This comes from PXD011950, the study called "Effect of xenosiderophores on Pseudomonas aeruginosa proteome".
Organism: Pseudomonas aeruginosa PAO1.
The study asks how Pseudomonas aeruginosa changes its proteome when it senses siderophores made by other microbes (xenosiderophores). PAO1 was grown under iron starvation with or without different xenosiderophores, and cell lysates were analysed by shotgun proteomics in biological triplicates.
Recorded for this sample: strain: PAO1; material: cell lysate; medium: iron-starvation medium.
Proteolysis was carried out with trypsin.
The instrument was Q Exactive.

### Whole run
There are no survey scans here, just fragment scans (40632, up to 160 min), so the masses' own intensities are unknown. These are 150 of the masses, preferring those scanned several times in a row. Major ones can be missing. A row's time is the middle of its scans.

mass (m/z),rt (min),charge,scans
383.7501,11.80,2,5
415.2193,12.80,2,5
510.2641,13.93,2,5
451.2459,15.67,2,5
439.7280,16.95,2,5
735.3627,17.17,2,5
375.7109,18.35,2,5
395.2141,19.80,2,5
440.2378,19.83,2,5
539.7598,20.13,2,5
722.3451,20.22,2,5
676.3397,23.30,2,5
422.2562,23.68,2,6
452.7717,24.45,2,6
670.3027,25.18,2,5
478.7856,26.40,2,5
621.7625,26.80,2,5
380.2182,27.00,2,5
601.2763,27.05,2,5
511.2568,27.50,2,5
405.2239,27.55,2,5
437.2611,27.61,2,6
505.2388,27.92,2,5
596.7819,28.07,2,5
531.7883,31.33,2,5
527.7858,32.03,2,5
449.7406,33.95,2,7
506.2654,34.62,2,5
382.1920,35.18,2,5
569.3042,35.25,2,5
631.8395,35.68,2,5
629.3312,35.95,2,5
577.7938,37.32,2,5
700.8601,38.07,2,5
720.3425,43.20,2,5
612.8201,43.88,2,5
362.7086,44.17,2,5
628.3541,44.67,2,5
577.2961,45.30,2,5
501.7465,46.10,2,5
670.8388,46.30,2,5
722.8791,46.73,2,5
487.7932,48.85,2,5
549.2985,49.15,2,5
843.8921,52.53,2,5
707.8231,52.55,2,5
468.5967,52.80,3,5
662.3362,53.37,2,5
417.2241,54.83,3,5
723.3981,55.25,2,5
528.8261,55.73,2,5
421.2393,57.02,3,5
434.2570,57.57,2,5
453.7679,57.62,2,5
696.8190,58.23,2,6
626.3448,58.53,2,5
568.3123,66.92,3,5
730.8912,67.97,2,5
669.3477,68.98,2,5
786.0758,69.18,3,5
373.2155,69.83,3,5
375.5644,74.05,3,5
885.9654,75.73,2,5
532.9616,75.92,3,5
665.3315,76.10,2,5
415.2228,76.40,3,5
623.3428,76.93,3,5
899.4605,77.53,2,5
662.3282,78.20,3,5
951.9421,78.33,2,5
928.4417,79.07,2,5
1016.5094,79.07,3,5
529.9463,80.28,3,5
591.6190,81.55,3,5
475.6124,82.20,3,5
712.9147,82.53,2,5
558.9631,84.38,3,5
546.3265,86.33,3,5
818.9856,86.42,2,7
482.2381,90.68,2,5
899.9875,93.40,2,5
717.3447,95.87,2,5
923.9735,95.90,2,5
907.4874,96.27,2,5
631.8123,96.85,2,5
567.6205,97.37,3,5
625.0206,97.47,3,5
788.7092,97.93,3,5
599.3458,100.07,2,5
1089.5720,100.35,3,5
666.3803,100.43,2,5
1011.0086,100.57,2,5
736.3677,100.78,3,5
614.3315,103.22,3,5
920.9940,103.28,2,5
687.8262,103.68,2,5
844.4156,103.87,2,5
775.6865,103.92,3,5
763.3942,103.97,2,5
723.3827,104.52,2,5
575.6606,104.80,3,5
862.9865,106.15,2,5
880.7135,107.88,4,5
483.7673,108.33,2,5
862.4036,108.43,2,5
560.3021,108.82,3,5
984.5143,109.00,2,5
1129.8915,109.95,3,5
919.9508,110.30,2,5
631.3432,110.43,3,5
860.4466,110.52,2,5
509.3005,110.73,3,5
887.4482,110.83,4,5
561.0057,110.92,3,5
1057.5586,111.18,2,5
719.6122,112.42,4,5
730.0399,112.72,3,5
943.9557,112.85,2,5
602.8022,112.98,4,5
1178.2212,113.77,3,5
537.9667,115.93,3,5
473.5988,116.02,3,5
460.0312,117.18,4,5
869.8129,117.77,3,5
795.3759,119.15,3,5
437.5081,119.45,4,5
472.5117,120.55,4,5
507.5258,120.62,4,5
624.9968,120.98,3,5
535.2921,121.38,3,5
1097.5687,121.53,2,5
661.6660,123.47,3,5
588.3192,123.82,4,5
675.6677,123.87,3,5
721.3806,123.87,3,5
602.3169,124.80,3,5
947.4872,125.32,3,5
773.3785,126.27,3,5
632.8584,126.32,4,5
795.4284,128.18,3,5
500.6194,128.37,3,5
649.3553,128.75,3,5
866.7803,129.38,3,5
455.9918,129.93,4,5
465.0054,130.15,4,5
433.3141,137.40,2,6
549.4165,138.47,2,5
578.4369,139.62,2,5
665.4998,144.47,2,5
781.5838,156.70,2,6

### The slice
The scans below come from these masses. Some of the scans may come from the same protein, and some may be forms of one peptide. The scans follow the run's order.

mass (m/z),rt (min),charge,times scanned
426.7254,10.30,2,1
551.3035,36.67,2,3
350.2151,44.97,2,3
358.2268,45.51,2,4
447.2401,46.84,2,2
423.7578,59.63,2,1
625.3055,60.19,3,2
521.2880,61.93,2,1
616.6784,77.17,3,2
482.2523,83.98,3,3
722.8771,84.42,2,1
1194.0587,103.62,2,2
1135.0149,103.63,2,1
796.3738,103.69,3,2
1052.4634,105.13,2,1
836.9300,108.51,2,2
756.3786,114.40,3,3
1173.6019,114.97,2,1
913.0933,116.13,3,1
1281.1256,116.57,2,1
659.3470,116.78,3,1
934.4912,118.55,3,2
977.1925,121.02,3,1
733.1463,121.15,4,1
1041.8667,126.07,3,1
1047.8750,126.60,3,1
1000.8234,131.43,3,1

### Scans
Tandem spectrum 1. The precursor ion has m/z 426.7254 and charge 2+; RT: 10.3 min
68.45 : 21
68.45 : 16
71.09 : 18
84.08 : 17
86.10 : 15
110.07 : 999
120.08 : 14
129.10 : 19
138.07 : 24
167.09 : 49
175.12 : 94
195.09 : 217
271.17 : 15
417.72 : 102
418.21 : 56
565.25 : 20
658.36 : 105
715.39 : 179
Peak annotations: {"175.12": "y1 +R", "658.36": "y6", "715.39": "y7 +G", "195.09": "b2 +HG", "565.25": "b6", "271.17": "y2-NH3", "167.09": "a2", "417.72": "parent-H2O^2", "418.21": "parent-NH3^2", "86.10": "L/I immonium", "110.07": "H immonium"}
Putative peptide: HGGQGQLR (confidence 0.99)
Source protein: Ribosomal RNA small subunit methyltransferase D (PA0370, Q9I6C4)

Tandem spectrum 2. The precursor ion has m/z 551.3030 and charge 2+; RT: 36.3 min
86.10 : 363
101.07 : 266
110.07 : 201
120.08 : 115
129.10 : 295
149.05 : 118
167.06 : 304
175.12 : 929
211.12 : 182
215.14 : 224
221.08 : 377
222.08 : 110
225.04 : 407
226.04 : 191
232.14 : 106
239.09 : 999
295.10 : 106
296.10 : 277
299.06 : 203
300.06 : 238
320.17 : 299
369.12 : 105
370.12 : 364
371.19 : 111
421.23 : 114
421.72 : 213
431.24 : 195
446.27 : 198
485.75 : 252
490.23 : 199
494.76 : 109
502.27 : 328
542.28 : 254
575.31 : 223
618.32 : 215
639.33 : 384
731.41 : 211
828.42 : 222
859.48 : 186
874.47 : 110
Peak annotations: {"175.12": "y1 +R", "232.14": "y2 +G", "490.23": "y4 +EE", "618.32": "y5 +K", "731.41": "y6 +L", "859.48": "y7 +Q", "494.76": "y8^2 +E", "371.19": "b3 +LEQ", "421.23": "y7-H2O^2", "421.72": "y7-NH3^2", "485.75": "y8-H2O^2", "215.14": "a2", "86.10": "L/I immonium", "101.07": "Q immonium"}
Putative peptide: LEQLKEEGR (confidence 0.90)
Source protein: YCII-related domain-containing protein (PA3202, Q9HZ38)

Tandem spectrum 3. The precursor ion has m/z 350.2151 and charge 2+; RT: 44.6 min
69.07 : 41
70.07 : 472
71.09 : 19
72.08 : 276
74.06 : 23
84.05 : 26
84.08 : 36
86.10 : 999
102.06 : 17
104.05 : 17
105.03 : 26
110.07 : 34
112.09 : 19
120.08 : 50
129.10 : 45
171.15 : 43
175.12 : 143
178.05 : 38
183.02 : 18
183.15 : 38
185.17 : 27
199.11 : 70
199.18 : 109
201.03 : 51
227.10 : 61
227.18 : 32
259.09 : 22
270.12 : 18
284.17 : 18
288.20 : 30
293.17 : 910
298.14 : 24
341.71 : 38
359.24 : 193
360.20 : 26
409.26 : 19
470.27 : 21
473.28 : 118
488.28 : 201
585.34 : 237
Peak annotations: no ion series assigned
Putative peptide: unidentified

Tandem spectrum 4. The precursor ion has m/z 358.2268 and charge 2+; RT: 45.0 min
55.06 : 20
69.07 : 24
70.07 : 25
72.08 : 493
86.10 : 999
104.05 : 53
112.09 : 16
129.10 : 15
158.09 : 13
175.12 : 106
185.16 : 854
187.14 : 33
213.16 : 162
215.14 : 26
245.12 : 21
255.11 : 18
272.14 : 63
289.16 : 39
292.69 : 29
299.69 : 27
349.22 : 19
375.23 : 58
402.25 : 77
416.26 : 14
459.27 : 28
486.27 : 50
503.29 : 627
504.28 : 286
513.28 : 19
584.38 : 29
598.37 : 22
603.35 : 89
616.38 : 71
Peak annotations: {"175.12": "y1 +R", "416.26": "y4 +IAG", "503.29": "y5 +S", "616.38": "y6 +I", "213.16": "b2 +VI", "158.09": "y1-NH3", "486.27": "y5-NH3", "598.37": "y6-H2O", "299.69": "y6-H2O^2", "185.16": "a2", "349.22": "parent-H2O^2", "72.08": "V immonium", "86.10": "L/I immonium", "112.09": "R-NH3 immonium"}
Putative peptide: VISIAGR (confidence 0.35); VLSGIAR (confidence 0.15); VLSGLAR (confidence 0.15); none of these (confidence 0.35)
Source protein: Pseudaminic acid synthase (pseI, A0A6A9JW94), if the peptide is right

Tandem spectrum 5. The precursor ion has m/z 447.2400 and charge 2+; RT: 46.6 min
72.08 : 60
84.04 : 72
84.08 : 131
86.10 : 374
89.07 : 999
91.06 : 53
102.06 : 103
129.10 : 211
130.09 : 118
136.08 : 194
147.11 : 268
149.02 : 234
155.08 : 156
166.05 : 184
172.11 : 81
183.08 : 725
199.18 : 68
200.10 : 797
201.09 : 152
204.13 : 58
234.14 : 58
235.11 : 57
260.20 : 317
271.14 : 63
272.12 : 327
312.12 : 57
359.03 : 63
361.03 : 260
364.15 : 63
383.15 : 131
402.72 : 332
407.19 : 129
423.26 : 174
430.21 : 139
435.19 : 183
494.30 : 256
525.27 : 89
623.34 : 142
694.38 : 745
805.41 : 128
Peak annotations: {"147.11": "y1 +K", "260.20": "y2 +L", "423.26": "y3 +Y", "494.30": "y4 +A", "623.34": "y5 +E", "694.38": "y6 +A", "200.10": "b2 +AQ", "271.14": "b3 +A", "129.10": "y1-H2O", "130.09": "y1-NH3", "805.41": "y7-NH3", "402.72": "y7-H2O^2", "183.08": "b2-NH3", "383.15": "b4-NH3", "172.11": "a2", "201.09": "int. AE", "235.11": "int. AY", "272.12": "int. AEA", "364.15": "int. EAY", "435.19": "int. AEAY", "84.04": "E-H2O immonium", "84.08": "K-NH3 immonium", "86.10": "L/I immonium", "102.06": "E immonium", "136.08": "Y immonium"}
Putative peptide: AQAEAYLK (confidence 0.99)
Source protein: Thiosulfate-binding protein (cysP, Q9I3L9)

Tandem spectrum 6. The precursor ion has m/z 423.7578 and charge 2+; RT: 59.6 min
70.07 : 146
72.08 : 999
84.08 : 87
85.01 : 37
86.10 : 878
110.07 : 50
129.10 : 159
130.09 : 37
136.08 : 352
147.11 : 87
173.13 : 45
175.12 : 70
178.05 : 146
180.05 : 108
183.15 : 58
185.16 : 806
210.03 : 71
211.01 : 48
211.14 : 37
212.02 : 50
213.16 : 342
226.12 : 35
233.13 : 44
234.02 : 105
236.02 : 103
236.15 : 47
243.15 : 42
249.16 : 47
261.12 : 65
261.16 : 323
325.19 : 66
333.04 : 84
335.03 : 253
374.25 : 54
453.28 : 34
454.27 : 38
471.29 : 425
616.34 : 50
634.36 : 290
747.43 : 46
Peak annotations: {"147.11": "y1 +K", "261.16": "y2 +N", "471.29": "y4 +PI", "236.15": "y4^2", "634.36": "y5 +Y", "213.16": "b2 +VL", "129.10": "y1-H2O", "130.09": "y1-NH3", "243.15": "y2-H2O", "453.28": "y4-H2O", "454.27": "y4-NH3", "185.16": "a2", "183.15": "int. PI-CO", "211.14": "int. PI", "233.13": "int. YP-CO", "261.12": "int. YP", "325.19": "int. PIN", "70.07": "P immonium", "72.08": "V immonium", "84.08": "K-NH3 immonium", "86.10": "L/I immonium", "136.08": "Y immonium"}
Putative peptide: VLYPINK (confidence 0.99)
Source protein: Glucans biosynthesis protein G (opgG, Q9HUA5)

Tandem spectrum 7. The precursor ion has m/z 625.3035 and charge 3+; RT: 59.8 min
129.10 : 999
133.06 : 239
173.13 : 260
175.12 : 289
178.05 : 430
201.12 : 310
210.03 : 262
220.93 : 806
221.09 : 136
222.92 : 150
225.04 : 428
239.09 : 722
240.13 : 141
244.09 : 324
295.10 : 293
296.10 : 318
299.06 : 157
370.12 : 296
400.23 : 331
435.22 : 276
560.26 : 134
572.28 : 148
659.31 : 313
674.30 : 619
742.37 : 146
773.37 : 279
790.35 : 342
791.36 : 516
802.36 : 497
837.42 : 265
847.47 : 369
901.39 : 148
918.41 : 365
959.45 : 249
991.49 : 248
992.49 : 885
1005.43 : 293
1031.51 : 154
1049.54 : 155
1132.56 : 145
Peak annotations: {"435.22": "y5", "572.28": "y6 +H", "659.31": "y7 +S", "790.35": "y8 +M", "918.41": "y9 +Q", "1031.51": "y10 +I", "1132.56": "y11 +T", "773.37": "y15^2", "837.42": "y16^2 +K", "742.37": "b7", "129.10": "y1-H2O", "901.39": "y9-NH3"}
Putative peptide: AEKGENITIQMSHGGSSK (confidence 0.90)
Source protein: Thiosulfate-binding protein (cysP, Q9I3L9)

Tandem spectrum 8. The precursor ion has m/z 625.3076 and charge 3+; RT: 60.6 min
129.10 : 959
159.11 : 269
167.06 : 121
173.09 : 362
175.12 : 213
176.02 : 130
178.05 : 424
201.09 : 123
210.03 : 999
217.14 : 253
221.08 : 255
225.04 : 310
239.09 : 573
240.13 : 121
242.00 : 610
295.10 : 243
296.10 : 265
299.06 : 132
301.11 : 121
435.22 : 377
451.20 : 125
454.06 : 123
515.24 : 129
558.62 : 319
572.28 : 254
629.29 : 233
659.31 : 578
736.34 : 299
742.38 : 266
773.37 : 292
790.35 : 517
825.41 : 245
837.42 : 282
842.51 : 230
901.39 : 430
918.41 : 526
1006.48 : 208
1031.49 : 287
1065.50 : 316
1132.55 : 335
Same precursor as scan 7. The peaks in common include scan 7's y6, y7, y8, y9, y10, y11, y15^2 and y16^2.
Peak annotations: {"435.22": "y5", "572.28": "y6 +H", "659.31": "y7 +S", "790.35": "y8 +M", "918.41": "y9 +Q", "1031.49": "y10 +I", "1132.55": "y11 +T", "773.37": "y15^2", "837.42": "y16^2 +K", "558.62": "y16^3", "201.09": "b2 +AE", "515.24": "b5 +KGE", "629.29": "b6 +N", "742.38": "b7 +I", "129.10": "y1-H2O", "901.39": "y9-NH3", "451.20": "y9-NH3^2", "736.34": "y14-NH3^2", "825.41": "b8-H2O", "173.09": "a2", "301.11": "int. GEN"}
Putative peptide: AEKGENITIQMSHGGSSK (confidence 0.99)
Source protein: Thiosulfate-binding protein (cysP, Q9I3L9)

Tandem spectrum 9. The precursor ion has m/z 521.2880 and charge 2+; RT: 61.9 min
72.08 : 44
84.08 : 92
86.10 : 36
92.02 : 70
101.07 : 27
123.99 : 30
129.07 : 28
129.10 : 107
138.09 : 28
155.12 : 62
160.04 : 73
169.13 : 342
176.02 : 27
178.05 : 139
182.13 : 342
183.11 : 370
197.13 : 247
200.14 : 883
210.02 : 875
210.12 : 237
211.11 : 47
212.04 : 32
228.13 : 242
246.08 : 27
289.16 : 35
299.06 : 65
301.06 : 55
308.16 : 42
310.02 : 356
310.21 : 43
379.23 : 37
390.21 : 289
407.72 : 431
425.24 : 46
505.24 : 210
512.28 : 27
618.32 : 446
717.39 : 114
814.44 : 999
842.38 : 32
Peak annotations: {"289.16": "y3 +GGR", "390.21": "y4 +T", "505.24": "y5 +D", "618.32": "y6 +L", "717.39": "y7 +V", "814.44": "y8 +P", "407.72": "y8^2", "228.13": "b2 +QV", "210.12": "b2-H2O", "211.11": "b2-NH3", "308.16": "b3-NH3", "101.07": "a1", "200.14": "a2", "512.28": "parent-H2O^2", "169.13": "int. VP-CO", "197.13": "int. VP", "310.21": "int. PVL", "425.24": "int. PVLD", "72.08": "V immonium", "86.10": "L/I immonium"}
Putative peptide: QVPVLDTGGR (confidence 0.99)
Source protein: Thiosulfate-binding protein (cysP, Q9I3L9)

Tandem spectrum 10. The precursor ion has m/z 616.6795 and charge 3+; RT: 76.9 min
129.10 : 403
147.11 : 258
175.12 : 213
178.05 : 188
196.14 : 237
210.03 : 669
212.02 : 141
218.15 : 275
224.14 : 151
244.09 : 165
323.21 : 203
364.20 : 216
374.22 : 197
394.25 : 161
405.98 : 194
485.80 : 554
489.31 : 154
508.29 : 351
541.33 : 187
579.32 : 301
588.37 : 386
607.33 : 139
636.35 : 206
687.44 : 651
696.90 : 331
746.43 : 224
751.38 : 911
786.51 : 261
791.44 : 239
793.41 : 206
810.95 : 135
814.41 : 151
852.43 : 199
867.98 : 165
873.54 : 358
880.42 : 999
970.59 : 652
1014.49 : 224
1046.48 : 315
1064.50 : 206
Peak annotations: {"175.12": "y1 +R", "791.44": "y6", "696.90": "y12^2", "746.43": "y13^2 +V", "810.95": "y14^2 +E", "867.98": "y15^2 +N"}
Putative peptide: INEVTATTVKPIKYDR (confidence 0.90)
Source protein: Glucans biosynthesis protein G (opgG, Q9HUA5)

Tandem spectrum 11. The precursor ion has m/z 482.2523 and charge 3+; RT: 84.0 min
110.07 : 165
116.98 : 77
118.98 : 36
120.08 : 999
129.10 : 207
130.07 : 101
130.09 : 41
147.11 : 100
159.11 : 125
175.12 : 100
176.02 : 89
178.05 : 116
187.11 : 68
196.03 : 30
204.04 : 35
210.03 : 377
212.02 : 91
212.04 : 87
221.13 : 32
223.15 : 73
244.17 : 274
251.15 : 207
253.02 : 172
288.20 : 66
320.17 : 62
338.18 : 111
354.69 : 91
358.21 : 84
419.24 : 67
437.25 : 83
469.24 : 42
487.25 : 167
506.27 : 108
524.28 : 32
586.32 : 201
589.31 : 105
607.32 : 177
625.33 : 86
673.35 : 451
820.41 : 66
Peak annotations: {"147.11": "y1 +K", "244.17": "y2 +P", "358.21": "y3 +N", "487.25": "y4 +E", "586.32": "y5 +V", "673.35": "y6 +S", "820.41": "y7 +F", "251.15": "b2 +HL", "338.18": "b3 +S", "437.25": "b4 +V", "524.28": "b5 +S", "625.33": "b6 +T", "129.10": "y1-H2O", "130.09": "y1-NH3", "469.24": "y4-H2O", "320.17": "b3-H2O", "419.24": "b4-H2O", "506.27": "b5-H2O", "607.32": "b6-H2O", "223.15": "a2", "159.11": "int. SV-CO", "187.11": "int. SV", "110.07": "H immonium", "120.08": "F immonium"}
Putative peptide: HLSVSTFSVENPK (confidence 0.99)
Source protein: Glucans biosynthesis protein G (opgG, Q9HUA5)

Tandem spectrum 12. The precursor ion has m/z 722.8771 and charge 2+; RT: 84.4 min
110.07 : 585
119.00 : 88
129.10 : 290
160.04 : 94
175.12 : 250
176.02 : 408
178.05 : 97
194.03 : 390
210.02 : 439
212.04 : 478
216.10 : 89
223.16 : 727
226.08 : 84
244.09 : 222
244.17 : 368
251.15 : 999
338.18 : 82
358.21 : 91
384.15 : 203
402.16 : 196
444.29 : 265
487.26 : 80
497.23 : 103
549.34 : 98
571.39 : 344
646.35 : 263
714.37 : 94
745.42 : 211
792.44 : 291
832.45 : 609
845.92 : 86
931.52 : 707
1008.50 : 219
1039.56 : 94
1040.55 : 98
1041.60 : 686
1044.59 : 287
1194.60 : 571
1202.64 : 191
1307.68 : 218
The same neutral mass as scan 11, at another charge and at about the same time. Shared peaks include scan 11's b2, b3, y2, y3 and y4.
Peak annotations: {"244.17": "y2 +PK", "358.21": "y3 +N", "487.26": "y4 +E", "1008.50": "y9", "1194.60": "y11 +SV", "1307.68": "y12 +L", "251.15": "b2 +HL", "338.18": "b3 +S", "129.10": "y1-H2O", "223.16": "a2", "714.37": "parent-NH3^2", "110.07": "H immonium"}
Putative peptide: HLSVSTFSVENPK (confidence 0.99)
Source protein: Glucans biosynthesis protein G (opgG, Q9HUA5)
Likely co-fragmented peptide: NEGTIVSVSDGIVR, charge 2, m/z 723.38; its peaks: y1 175.12, b2 244.09, b4 402.16, y4 444.29, y6 646.35, y7 745.42, y8 832.45, y9 931.52

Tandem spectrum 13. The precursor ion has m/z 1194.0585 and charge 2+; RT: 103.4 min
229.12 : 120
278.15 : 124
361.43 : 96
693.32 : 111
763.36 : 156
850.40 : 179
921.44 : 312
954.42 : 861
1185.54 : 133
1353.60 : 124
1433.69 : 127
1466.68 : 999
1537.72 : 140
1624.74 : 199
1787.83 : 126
Peak annotations: {"278.15": "y2 +MK", "954.42": "y8", "1466.68": "y13", "1537.72": "y14 +A", "1624.74": "y15 +S", "1787.83": "y16 +Y", "229.12": "b2 +DL", "763.36": "b7", "850.40": "b8 +S", "921.44": "b9 +A", "1433.69": "b14", "1185.54": "parent-NH3^2"}
Putative peptide: DLAGDKYSAPTSNLPSEFSEMK (confidence 0.90)
Source protein: Glucans biosynthesis protein G (opgG, Q9HUA5)

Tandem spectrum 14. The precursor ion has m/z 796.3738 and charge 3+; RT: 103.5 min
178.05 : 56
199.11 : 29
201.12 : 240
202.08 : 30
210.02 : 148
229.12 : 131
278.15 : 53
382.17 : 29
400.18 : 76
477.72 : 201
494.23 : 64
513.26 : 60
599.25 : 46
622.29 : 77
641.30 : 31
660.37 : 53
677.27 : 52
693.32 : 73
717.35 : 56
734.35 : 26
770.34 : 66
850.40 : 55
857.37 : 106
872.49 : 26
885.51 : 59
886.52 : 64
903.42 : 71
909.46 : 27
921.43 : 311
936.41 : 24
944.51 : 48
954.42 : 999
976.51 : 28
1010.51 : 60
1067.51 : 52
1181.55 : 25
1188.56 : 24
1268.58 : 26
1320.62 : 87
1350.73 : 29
Same neutral mass as scan 13, at another charge and at about the same time. Recurring here: that scan's b2, b9, y2 and y8.
Peak annotations: {"278.15": "y2 +MK", "494.23": "y4 +SE", "641.30": "y5 +F", "770.34": "y6 +E", "857.37": "y7 +S", "954.42": "y8 +P", "477.72": "y8^2", "1067.51": "y9 +L", "1181.55": "y10 +N", "1268.58": "y11 +S", "229.12": "b2 +DL", "921.43": "b9", "1320.62": "b13", "717.35": "b14^2 +L", "936.41": "y8-H2O", "903.42": "b9-H2O", "1188.56": "b12-H2O", "201.12": "a2", "199.11": "int. PT", "202.08": "int. SN", "400.18": "int. PTSN", "513.26": "int. PTSNL", "677.27": "int. PSEFSE"}
Putative peptide: DLAGDKYSAPTSNLPSEFSEMK (confidence 0.99)
Source protein: Glucans biosynthesis protein G (opgG, Q9HUA5)

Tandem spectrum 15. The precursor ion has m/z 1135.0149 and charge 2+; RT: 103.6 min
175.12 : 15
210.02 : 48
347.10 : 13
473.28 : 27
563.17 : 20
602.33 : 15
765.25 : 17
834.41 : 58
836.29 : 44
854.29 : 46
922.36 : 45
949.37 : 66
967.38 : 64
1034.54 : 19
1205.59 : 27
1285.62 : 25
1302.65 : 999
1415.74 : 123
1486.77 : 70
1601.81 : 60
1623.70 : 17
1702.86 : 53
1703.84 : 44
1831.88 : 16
Peak annotations: {"175.12": "y1 +R", "473.28": "y4 +NAL", "602.33": "y5 +E", "834.41": "y7 +TM", "1034.54": "y9 +TV", "1205.59": "y11 +GN", "1302.65": "y12 +P", "1415.74": "y13 +L", "1486.77": "y14 +A", "1601.81": "y15 +D", "1702.86": "y16 +T", "1831.88": "y17 +E", "854.29": "b8", "967.38": "b9 +L", "1285.62": "y12-NH3", "765.25": "b7-H2O", "836.29": "b8-H2O", "949.37": "b9-H2O", "347.10": "int. GC[+57.0215]E"}
Putative peptide: GYGC[+57.0215]ETDALPGNTVTMENALR (confidence 0.99)
Source protein: ABC-type glycine betaine transport system substrate-binding domain-containing protein (PA5103, Q9HU80)

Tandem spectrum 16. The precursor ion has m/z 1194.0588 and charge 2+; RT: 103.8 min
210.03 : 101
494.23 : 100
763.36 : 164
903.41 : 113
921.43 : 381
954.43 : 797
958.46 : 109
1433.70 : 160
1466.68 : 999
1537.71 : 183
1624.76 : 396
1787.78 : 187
The same precursor as scan 13 and at about the same time. The peaks in common include scan 13's b7, b9, b14, y8, y13, y14 and y15.
Peak annotations: {"494.23": "y4", "954.43": "y8", "1466.68": "y13", "1537.71": "y14 +A", "1624.76": "y15 +S", "958.46": "y17^2 +KY", "763.36": "b7", "921.43": "b9 +SA", "1433.70": "b14", "903.41": "b9-H2O"}
Putative peptide: DLAGDKYSAPTSNLPSEFSEMK (confidence 0.90)
Source protein: Glucans biosynthesis protein G (opgG, Q9HUA5)

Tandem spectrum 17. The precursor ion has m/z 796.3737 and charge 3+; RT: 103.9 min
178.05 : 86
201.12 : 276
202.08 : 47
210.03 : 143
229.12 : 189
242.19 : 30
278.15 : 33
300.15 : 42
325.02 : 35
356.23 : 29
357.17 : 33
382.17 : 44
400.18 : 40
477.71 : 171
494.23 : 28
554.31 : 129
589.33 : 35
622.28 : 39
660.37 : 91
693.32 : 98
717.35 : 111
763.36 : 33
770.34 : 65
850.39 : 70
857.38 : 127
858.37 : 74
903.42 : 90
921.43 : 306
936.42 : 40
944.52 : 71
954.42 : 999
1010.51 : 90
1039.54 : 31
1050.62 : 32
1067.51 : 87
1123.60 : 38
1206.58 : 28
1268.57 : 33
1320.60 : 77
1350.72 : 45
The same precursor as scan 14 and at about the same time. The peaks in common include scan 14's y2, y4, y6, y7, y8, y8^2, y9 and y11.
Peak annotations: {"278.15": "y2 +MK", "494.23": "y4 +SE", "770.34": "y6 +EF", "857.38": "y7 +S", "954.42": "y8 +P", "477.71": "y8^2", "1067.51": "y9 +L", "1268.57": "y11 +SN", "229.12": "b2 +DL", "300.15": "b3 +A", "357.17": "b4 +G", "763.36": "b7 +DKY", "850.39": "b8 +S", "921.43": "b9 +A", "1206.58": "b12 +PTS", "1320.60": "b13 +N", "717.35": "b14^2 +L", "936.42": "y8-H2O", "903.42": "b9-H2O", "201.12": "a2", "202.08": "int. SN", "400.18": "int. PTSN"}
Putative peptide: DLAGDKYSAPTSNLPSEFSEMK (confidence 0.99)
Source protein: Glucans biosynthesis protein G (opgG, Q9HUA5)

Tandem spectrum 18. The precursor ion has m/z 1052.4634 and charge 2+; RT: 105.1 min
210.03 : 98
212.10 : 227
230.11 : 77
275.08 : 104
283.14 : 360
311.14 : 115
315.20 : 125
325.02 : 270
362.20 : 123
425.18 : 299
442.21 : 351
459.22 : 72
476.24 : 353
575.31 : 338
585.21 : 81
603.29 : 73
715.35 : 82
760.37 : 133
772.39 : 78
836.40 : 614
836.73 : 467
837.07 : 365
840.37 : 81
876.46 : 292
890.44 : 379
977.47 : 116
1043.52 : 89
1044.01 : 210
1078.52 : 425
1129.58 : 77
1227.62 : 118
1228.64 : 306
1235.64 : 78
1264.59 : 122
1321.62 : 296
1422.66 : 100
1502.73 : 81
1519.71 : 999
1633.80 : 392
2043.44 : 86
Peak annotations: {"362.20": "y3 +SQK", "476.24": "y4 +N", "575.31": "y5 +V", "977.47": "y8 +C[+57.0215]EI", "1078.52": "y9 +T", "1264.59": "y10 +W", "1321.62": "y11 +G", "1422.66": "y12 +T", "1519.71": "y13 +P", "760.37": "y13^2", "840.37": "y14^2 +C[+57.0215]", "311.14": "b2 +FY", "425.18": "b3 +N", "585.21": "b4 +C[+57.0215]", "459.22": "y4-NH3", "283.14": "a2", "275.08": "int. NC[+57.0215]", "442.21": "int. PTGW"}
Putative peptide: FYNC[+57.0215]PTGWTC[+57.0215]EIVNSQK (confidence 0.99)
Source protein: ABC-type glycine betaine transport system substrate-binding domain-containing protein (PA5103, Q9HU80)

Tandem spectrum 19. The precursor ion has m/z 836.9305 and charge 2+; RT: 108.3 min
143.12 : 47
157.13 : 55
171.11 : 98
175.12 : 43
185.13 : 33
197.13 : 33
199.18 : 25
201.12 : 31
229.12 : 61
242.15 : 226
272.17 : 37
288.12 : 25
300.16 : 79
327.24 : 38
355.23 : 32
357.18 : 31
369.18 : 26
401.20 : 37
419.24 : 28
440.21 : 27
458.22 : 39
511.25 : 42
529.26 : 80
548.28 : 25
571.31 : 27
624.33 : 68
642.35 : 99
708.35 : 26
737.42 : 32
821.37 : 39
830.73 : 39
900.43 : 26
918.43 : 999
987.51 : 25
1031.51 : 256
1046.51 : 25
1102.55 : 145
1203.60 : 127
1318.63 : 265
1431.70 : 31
Peak annotations: {"175.12": "y1 +R", "272.17": "y2 +P", "419.24": "y3 +F", "548.28": "y4 +E", "821.37": "y7 +SGE", "918.43": "y8 +P", "1031.51": "y9 +L", "1102.55": "y10 +A", "1203.60": "y11 +T", "1318.63": "y12 +D", "1431.70": "y13 +I", "171.11": "b2 +GL", "242.15": "b3 +A", "355.23": "b4 +I", "571.31": "b6 +DT", "642.35": "b7 +A", "900.43": "y8-H2O", "624.33": "b7-H2O", "737.42": "b8-H2O", "143.12": "a2", "327.24": "a4", "157.13": "int. LA-CO", "185.13": "int. LA", "201.12": "int. ID-CO", "229.12": "int. ID", "288.12": "int. DTA", "300.16": "int. AID", "401.20": "int. AIDT"}
Putative peptide: GLAIDTALPSGEEFPR (confidence 0.99)
Source protein: Glucans biosynthesis protein G (opgG, Q9HUA5)

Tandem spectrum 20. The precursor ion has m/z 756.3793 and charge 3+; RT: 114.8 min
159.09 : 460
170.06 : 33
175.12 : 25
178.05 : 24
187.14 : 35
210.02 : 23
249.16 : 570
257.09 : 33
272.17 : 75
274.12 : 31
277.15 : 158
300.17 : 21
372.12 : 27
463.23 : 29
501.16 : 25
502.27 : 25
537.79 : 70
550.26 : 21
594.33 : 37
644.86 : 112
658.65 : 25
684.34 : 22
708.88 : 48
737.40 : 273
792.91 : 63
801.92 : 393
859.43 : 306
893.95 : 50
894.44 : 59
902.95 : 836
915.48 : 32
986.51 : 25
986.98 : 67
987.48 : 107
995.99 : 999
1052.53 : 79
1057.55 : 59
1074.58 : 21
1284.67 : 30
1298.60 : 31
Peak annotations: {"175.12": "y1 +R", "272.17": "y2 +P", "502.27": "y8^2", "1074.58": "y9 +A", "537.79": "y9^2", "594.33": "y10^2 +I", "644.86": "y11^2 +T", "708.88": "y12^2 +Q", "737.40": "y13^2 +G", "801.92": "y14^2 +E", "859.43": "y15^2 +D", "902.95": "y16^2 +S", "995.99": "y17^2 +W", "1052.53": "y18^2 +L", "277.15": "b2 +YL", "463.23": "b3 +W", "550.26": "b4 +S", "915.48": "y7-NH3", "986.51": "y8-NH3", "1057.55": "y9-NH3", "792.91": "y14-H2O^2", "893.95": "y16-H2O^2", "894.44": "y16-NH3^2", "986.98": "y17-H2O^2", "987.48": "y17-NH3^2", "249.16": "a2", "274.12": "int. WS", "300.17": "int. LW", "159.09": "W immonium"}
Putative peptide: YLWSDEGQTIAANNYLRPR (confidence 0.99)
Source protein: Thiosulfate-binding protein (cysP, Q9I3L9)

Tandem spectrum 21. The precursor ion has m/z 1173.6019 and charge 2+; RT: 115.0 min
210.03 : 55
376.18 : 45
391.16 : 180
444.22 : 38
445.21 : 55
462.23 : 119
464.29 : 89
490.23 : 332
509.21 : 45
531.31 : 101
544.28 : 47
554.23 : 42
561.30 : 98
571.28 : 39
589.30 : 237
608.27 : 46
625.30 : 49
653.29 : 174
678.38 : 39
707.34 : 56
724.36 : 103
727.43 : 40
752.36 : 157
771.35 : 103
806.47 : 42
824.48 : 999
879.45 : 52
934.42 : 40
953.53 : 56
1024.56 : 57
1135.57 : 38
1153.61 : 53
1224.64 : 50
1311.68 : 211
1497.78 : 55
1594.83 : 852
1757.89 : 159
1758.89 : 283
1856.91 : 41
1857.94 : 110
Peak annotations: {"531.31": "y5", "727.43": "y7 +PV", "824.48": "y8 +P", "953.53": "y9 +E", "1024.56": "y10 +A", "1153.61": "y11 +E", "1224.64": "y12 +A", "1311.68": "y13 +S", "1497.78": "y15 +SV", "1594.83": "y16 +P", "1757.89": "y17 +Y", "879.45": "y17^2", "391.16": "b4", "490.23": "b5 +V", "589.30": "b6 +V", "752.36": "b7 +Y", "806.47": "y8-H2O", "462.23": "a5", "561.30": "a6", "724.36": "a7", "376.18": "int. FEV", "464.29": "int. PPVAV", "1758.89": "y17 isotope"}
Putative peptide: GGFEVVYPSVSAEAEPPVAVVDK (confidence 0.99)
Source protein: Thiosulfate-binding protein (cysP, Q9I3L9)

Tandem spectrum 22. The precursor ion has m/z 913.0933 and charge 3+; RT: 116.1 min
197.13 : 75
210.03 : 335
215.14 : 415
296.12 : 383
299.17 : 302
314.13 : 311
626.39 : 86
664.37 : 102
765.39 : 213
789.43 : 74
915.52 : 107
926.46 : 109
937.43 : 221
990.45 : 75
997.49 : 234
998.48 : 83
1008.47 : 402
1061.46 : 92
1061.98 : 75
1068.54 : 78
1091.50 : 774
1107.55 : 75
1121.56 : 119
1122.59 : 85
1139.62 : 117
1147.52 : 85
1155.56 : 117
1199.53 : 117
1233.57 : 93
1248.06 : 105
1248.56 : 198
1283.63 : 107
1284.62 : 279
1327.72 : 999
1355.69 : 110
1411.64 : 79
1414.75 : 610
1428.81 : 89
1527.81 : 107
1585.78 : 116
Peak annotations: {"765.39": "y6", "937.43": "y8 +GD", "1008.47": "y9 +A", "1121.56": "y10 +I", "1284.62": "y11 +Y", "1091.50": "y19^2", "1199.53": "y21^2 +SE", "1248.06": "y22^2 +P", "990.45": "y9-H2O", "1147.52": "y20-NH3^2", "215.14": "a2", "296.12": "int. PSE-H2O", "314.13": "int. PSE", "1248.56": "y22^2 isotope"}
Putative peptide: EIPSEPGFC[+57.0215]IDHAYIAGDSFQVER (confidence 0.90)
Source protein: Tle cognate immunity protein 4 C-terminal domain-containing protein (PA1509, Q9I3K3)
Likely co-fragmented peptide: GQLLSPDTVQTELGVIR, charge 2, m/z 913.50; its peaks: b3 299.17, y8 915.52, y12 1327.72, y13 1414.75

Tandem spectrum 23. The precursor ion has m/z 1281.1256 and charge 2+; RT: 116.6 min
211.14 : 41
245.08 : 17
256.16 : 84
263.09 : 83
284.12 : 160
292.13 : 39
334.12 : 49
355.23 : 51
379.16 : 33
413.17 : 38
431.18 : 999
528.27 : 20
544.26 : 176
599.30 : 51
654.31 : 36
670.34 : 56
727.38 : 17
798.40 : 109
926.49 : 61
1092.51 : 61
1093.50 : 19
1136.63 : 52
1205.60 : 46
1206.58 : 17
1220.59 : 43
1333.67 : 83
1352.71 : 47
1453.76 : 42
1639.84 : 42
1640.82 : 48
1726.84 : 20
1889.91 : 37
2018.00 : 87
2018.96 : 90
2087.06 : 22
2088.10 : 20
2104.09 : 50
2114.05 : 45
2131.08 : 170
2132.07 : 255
Peak annotations: {"263.09": "y2 +DE", "334.12": "y3 +A", "431.18": "y4 +P", "544.26": "y5 +L", "256.16": "b3 +AAL", "355.23": "b4 +V", "599.30": "b6 +DE", "670.34": "b7 +A", "798.40": "b8 +Q", "926.49": "b9 +K", "1136.63": "b11 +PL", "1352.71": "b13 +SE", "1453.76": "b14 +T", "727.38": "b14^2", "1639.84": "b15 +W", "1726.84": "b16 +S", "1889.91": "b17 +Y", "2018.00": "b18 +Q", "2131.08": "b19 +L", "245.08": "y2-H2O", "413.17": "y4-H2O", "654.31": "y6-H2O", "2114.05": "b19-NH3", "211.14": "int. PL", "284.12": "int. PAD", "292.13": "int. YQ", "379.16": "int. SYQ", "528.27": "int. PLSET", "2132.07": "b19 isotope"}
Putative peptide: AALVDEAQKPLSETWSYQLPADE (confidence 0.99)
Source protein: Glucans biosynthesis protein G (opgG, Q9HUA5)

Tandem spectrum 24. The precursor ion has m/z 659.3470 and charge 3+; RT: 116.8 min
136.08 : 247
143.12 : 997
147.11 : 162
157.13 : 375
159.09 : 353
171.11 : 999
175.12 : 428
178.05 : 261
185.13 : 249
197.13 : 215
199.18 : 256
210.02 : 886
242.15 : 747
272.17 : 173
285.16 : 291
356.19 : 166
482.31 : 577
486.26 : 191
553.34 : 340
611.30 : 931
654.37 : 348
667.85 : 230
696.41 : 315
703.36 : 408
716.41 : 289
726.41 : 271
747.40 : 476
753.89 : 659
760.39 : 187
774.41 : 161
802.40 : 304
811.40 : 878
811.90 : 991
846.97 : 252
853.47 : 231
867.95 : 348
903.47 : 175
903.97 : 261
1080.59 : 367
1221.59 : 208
Relative to scan 19, the neutral mass is about 303.17 Da heavier. Recurring here: that scan's b2, b3 and y1. Moved by the same mass: scan 19's y8 to 1221.59 (y10 here).
Peak annotations: {"175.12": "y1 +R", "1221.59": "y10", "611.30": "y10^2", "667.85": "y11^2 +L", "703.36": "y12^2 +A", "753.89": "y13^2 +T", "811.40": "y14^2 +D", "867.95": "y15^2 +I", "903.47": "y16^2 +A", "171.11": "b2 +GL", "242.15": "b3 +A", "802.40": "y14-H2O^2", "143.12": "a2", "157.13": "int. LA-CO", "185.13": "int. LA", "811.90": "y14^2 isotope", "903.97": "y16^2 isotope"}
Putative peptide: GLAIDTALPSGEEFPRFR (confidence 0.90)
Source protein: Glucans biosynthesis protein G (opgG, Q9HUA5)

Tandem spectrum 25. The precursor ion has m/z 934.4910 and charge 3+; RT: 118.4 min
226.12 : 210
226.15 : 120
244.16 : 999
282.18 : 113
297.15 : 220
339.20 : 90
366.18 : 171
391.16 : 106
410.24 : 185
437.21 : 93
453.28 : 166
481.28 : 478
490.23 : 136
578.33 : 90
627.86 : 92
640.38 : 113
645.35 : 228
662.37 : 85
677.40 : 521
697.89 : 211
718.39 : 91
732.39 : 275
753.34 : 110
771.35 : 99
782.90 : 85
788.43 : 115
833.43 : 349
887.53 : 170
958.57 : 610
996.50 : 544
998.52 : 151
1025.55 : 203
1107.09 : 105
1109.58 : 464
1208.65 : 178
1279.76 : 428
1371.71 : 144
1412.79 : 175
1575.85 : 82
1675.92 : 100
Relative to scan 21, the neutral mass is about 455.26 Da heavier. The peaks in common include that scan's b4 and b5. Shifted by that mass, divided by the ion's charge: that scan's y8 to 1279.76 (y12 here), y17^2 to 1107.09 (y21^2 here).
Peak annotations: {"1279.76": "y12", "640.38": "y12^2", "1025.55": "y20^2", "1107.09": "y21^2 +Y", "391.16": "b4", "490.23": "b5 +V"}
Putative peptide: GGFEVVYPSVSAEAEPPVAVVDKVVEK (confidence 0.60); none of these (confidence 0.40)
Source protein: Thiosulfate-binding protein (cysP, Q9I3L9), if the peptide is right

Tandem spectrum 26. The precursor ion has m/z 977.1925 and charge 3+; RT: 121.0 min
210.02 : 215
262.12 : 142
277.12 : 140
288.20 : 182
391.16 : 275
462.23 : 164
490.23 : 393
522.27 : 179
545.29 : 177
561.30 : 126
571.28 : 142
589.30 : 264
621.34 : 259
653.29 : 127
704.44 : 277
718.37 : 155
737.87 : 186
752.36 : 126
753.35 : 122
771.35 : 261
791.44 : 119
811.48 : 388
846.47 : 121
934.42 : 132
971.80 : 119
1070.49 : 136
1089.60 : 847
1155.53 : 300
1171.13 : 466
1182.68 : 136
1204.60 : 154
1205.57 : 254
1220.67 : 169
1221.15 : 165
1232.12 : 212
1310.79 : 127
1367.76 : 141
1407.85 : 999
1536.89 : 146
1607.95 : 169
Against scan 21, this peptide measures about 583.37 Da heavier. Shared peaks include scan 21's b4, b5, b6 and b7. Shifted by that mass, divided by the ion's charge: scan 21's y7 to 1310.79 (y12 here), y8 to 1407.85 (y13 here), y9 to 1536.89 (y14 here), y10 to 1607.95 (y15 here), y17^2 to 1171.13 (y22^2 here).
Peak annotations: {"1310.79": "y12", "1407.85": "y13 +P", "704.44": "y13^2", "1536.89": "y14 +E", "1607.95": "y15 +A", "1089.60": "y21^2", "1171.13": "y22^2 +Y", "1220.67": "y23^2 +V", "262.12": "b3 +GGF", "391.16": "b4 +E", "490.23": "b5 +V", "589.30": "b6 +V", "752.36": "b7 +Y", "462.23": "a5", "561.30": "a6", "277.12": "int. FE"}
Putative peptide: GGFEVVYPSVSAEAEPPVAVVDKVVEKK (confidence 0.90)
Source protein: Thiosulfate-binding protein (cysP, Q9I3L9)
Likely co-fragmented peptide: VGIDHVGISSDFNDGGGVDGWKDVSEIR, charge 3, m/z 977.47; its peaks: y2 288.20, b5 522.27, b6 621.34, y6 718.37, b8 791.44, y7 846.47, y10 1204.60

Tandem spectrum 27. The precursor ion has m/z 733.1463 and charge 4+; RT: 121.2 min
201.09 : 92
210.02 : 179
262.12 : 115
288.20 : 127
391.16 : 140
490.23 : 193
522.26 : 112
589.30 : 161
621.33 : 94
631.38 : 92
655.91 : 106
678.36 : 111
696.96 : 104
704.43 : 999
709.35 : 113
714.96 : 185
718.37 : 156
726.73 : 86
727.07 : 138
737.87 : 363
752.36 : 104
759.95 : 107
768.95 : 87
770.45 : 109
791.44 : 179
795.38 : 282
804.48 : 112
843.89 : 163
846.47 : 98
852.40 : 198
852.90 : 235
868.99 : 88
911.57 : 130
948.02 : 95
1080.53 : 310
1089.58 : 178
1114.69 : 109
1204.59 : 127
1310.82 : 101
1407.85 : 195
Same neutral mass as scan 26, in a different charge state and at about the same time. Recurring here: scan 26's b3, b4, b5, b6, b7, y13 and y13^2.
Peak annotations: {"1114.69": "y10", "655.91": "y12^2 +PV", "1407.85": "y13 +P", "704.43": "y13^2", "768.95": "y14^2 +E", "804.48": "y15^2 +A", "868.99": "y16^2 +E", "948.02": "y18^2 +SA", "726.73": "y21^3 +PSV", "262.12": "b3 +GGF", "391.16": "b4 +E", "490.23": "b5 +V", "589.30": "b6 +V", "752.36": "b7 +Y", "759.95": "y14-H2O^2", "201.09": "int. AE", "727.07": "y21^3 isotope"}
Putative peptide: GGFEVVYPSVSAEAEPPVAVVDKVVEKK (confidence 0.90)
Source protein: Thiosulfate-binding protein (cysP, Q9I3L9)
Likely co-fragmented peptide: VGIDHVGISSDFNDGGGVDGWKDVSEIR, charge 4, m/z 733.35; its peaks: y2 288.20, b5 522.26, b6 621.33, y6 718.37, b8 791.44, y7 846.47, b11 1080.53, y10 1204.59

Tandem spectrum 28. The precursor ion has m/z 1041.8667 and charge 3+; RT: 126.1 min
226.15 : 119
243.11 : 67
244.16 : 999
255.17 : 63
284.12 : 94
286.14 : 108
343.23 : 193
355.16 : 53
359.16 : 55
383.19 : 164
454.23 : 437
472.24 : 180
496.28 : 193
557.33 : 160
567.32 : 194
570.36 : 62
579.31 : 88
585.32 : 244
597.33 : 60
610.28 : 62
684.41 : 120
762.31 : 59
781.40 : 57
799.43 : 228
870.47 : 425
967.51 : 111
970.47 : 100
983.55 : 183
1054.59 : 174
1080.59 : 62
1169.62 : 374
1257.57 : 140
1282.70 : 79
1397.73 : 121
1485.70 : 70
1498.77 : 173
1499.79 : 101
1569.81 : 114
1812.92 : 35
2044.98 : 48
Peak annotations: {"244.16": "y2 +PK", "343.23": "y3 +V", "570.36": "y6 +GGL", "684.41": "y7 +N", "799.43": "y8 +D", "870.47": "y9 +A", "983.55": "y10 +L", "1054.59": "y11 +A", "1169.62": "y12 +D", "1282.70": "y13 +I", "1397.73": "y14 +D", "1498.77": "y15 +T", "1569.81": "y16 +A", "472.24": "b5", "585.32": "b6 +L", "967.51": "b10", "1080.59": "b11 +I", "226.15": "y2-H2O", "454.23": "b5-H2O", "567.32": "b6-H2O", "557.33": "a6", "243.11": "int. NQ", "284.12": "int. PAD", "286.14": "int. IDG", "383.19": "int. DGLP", "496.28": "int. PADVI", "597.33": "int. PADVIT"}
Putative peptide: SVIDGLPADVITMNQATDIDALADNGGLVPK (confidence 0.99)
Source protein: Thiosulfate-binding protein (cysP, Q9I3L9)

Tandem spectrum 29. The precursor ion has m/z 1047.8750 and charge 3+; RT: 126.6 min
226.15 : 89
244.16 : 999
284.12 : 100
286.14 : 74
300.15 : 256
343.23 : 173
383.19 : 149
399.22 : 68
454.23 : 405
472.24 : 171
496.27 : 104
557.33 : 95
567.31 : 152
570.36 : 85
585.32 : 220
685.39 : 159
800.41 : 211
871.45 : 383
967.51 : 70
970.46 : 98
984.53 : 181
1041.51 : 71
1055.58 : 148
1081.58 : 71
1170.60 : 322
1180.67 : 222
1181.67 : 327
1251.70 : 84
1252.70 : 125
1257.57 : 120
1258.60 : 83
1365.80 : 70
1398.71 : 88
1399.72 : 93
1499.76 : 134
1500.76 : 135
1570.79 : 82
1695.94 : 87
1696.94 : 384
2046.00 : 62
Peak annotations: {"244.16": "y2 +PK", "343.23": "y3 +V", "570.36": "y6 +GGL", "685.39": "y7 +N[+0.9840]", "800.41": "y8 +D", "871.45": "y9 +A", "984.53": "y10 +L", "1055.58": "y11 +A", "1170.60": "y12 +D", "1398.71": "y14 +DI", "1499.76": "y15 +T", "472.24": "b5", "585.32": "b6 +L", "967.51": "b10", "1570.79": "b15", "226.15": "y2-H2O", "454.23": "b5-H2O", "567.31": "b6-H2O", "557.33": "a6", "1041.51": "parent-H2O^3", "284.12": "int. PAD", "286.14": "int. IDG", "300.15": "int. IDA", "383.19": "int. DGLP", "399.22": "int. IDGL", "496.27": "int. PADVI", "1399.72": "y14 isotope", "1500.76": "y15 isotope"}
Putative peptide: SVIDGLPADVITM[+15.9949]NQATDIDALADN[+0.9840]GGLVPK as its M+1 isotope (confidence 0.90)
Source protein: Thiosulfate-binding protein (cysP, Q9I3L9)

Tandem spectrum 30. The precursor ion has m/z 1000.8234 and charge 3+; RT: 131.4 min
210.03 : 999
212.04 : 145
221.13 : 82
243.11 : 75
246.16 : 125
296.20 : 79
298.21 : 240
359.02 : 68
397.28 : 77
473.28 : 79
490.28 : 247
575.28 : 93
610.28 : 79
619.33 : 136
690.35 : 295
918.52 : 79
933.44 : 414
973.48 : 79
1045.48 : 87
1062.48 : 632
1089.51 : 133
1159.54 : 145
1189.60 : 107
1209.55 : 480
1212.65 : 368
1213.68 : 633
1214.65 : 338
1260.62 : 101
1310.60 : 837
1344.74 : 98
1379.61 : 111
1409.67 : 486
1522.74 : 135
Peak annotations: {"246.16": "y2 +AR", "490.28": "y4 +MI", "619.33": "y5 +E", "690.35": "y6 +A", "933.44": "y8 +NE", "1062.48": "y9 +E", "1209.55": "y10 +F", "1310.60": "y11 +T", "1409.67": "y12 +V", "1522.74": "y13 +L", "1379.61": "b13", "575.28": "b6-H2O", "243.11": "int. QN"}
Putative peptide: AATTTFMQNQIGDVLVTFENEAEMIAR (confidence 0.90)
Source protein: Thiosulfate-binding protein (cysP, Q9I3L9)

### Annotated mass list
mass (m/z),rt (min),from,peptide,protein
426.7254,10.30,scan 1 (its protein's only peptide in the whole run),HGGQGQLR,Ribosomal RNA small subunit methyltransferase D (Q9I6C4) (rests on one peptide)
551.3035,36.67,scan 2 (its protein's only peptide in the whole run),LEQLKEEGR,YCII-related domain-containing protein (Q9HZ38) (rests on one peptide)
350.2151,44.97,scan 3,not assigned,-
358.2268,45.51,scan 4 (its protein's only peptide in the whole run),VISIAGR (only a guess),"pseI, if the peptide is right (rests on one peptide)"
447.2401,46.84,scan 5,AQAEAYLK,cysP
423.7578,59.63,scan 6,VLYPINK,opgG
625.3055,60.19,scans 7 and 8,AEKGENITIQMSHGGSSK,cysP
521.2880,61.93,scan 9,QVPVLDTGGR,cysP
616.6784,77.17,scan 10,INEVTATTVKPIKYDR,opgG
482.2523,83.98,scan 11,HLSVSTFSVENPK,opgG
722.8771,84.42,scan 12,HLSVSTFSVENPK,opgG
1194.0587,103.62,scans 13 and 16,DLAGDKYSAPTSNLPSEFSEMK,opgG
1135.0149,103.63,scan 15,GYGC[+57.0215]ETDALPGNTVTMENALR,ABC-type glycine betaine transport system substrate-binding domain-containing protein (Q9HU80)
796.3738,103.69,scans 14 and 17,DLAGDKYSAPTSNLPSEFSEMK,opgG
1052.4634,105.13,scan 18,FYNC[+57.0215]PTGWTC[+57.0215]EIVNSQK,ABC-type glycine betaine transport system substrate-binding domain-containing protein (Q9HU80)
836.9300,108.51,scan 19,GLAIDTALPSGEEFPR,opgG
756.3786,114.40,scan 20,YLWSDEGQTIAANNYLRPR,cysP
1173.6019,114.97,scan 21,GGFEVVYPSVSAEAEPPVAVVDK,cysP
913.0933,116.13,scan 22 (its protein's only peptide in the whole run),EIPSEPGFC[+57.0215]IDHAYIAGDSFQVER,Tle cognate immunity protein 4 C-terminal domain-containing protein (Q9I3K3) (rests on one peptide)
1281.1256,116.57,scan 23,AALVDEAQKPLSETWSYQLPADE,opgG
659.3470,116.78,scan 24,GLAIDTALPSGEEFPRFR,opgG
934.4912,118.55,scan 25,GGFEVVYPSVSAEAEPPVAVVDKVVEK (uncertain),"cysP, if the peptide is right"
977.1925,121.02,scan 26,GGFEVVYPSVSAEAEPPVAVVDKVVEKK,cysP
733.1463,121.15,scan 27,GGFEVVYPSVSAEAEPPVAVVDKVVEKK,cysP
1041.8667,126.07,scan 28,SVIDGLPADVITMNQATDIDALADNGGLVPK,cysP
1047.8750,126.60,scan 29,SVIDGLPADVITM[+15.9949]NQATDIDALADN[+0.9840]GGLVPK as its M+1 isotope,cysP
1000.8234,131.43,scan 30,AATTTFMQNQIGDVLVTFENEAEMIAR,cysP

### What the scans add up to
- Scans 5, 7, 8, 9, 20, 21, 26, 27, 28, 29 and 30: 8 peptides of Thiosulfate-binding protein (cysP, Q9I3L9). These scans cover residues 51-68, 72-102, 186-222, 227-254 and 258-284 of its 332 residues. Scan 25 may belong here too.
- Scans 6, 10, 11, 12, 13, 14, 16, 17, 19, 23 and 24: 7 peptides of Glucans biosynthesis protein G (opgG, Q9HUA5). These scans cover residues 47-68, 108-123, 148-154, 185-202, 309-321 and 503-525 of its 525 residues.
- Scans 15 and 18: 2 peptides of ABC-type glycine betaine transport system substrate-binding domain-containing protein (PA5103, Q9HU80). These scans cover residues 57-77 and 164-180 of its 340 residues.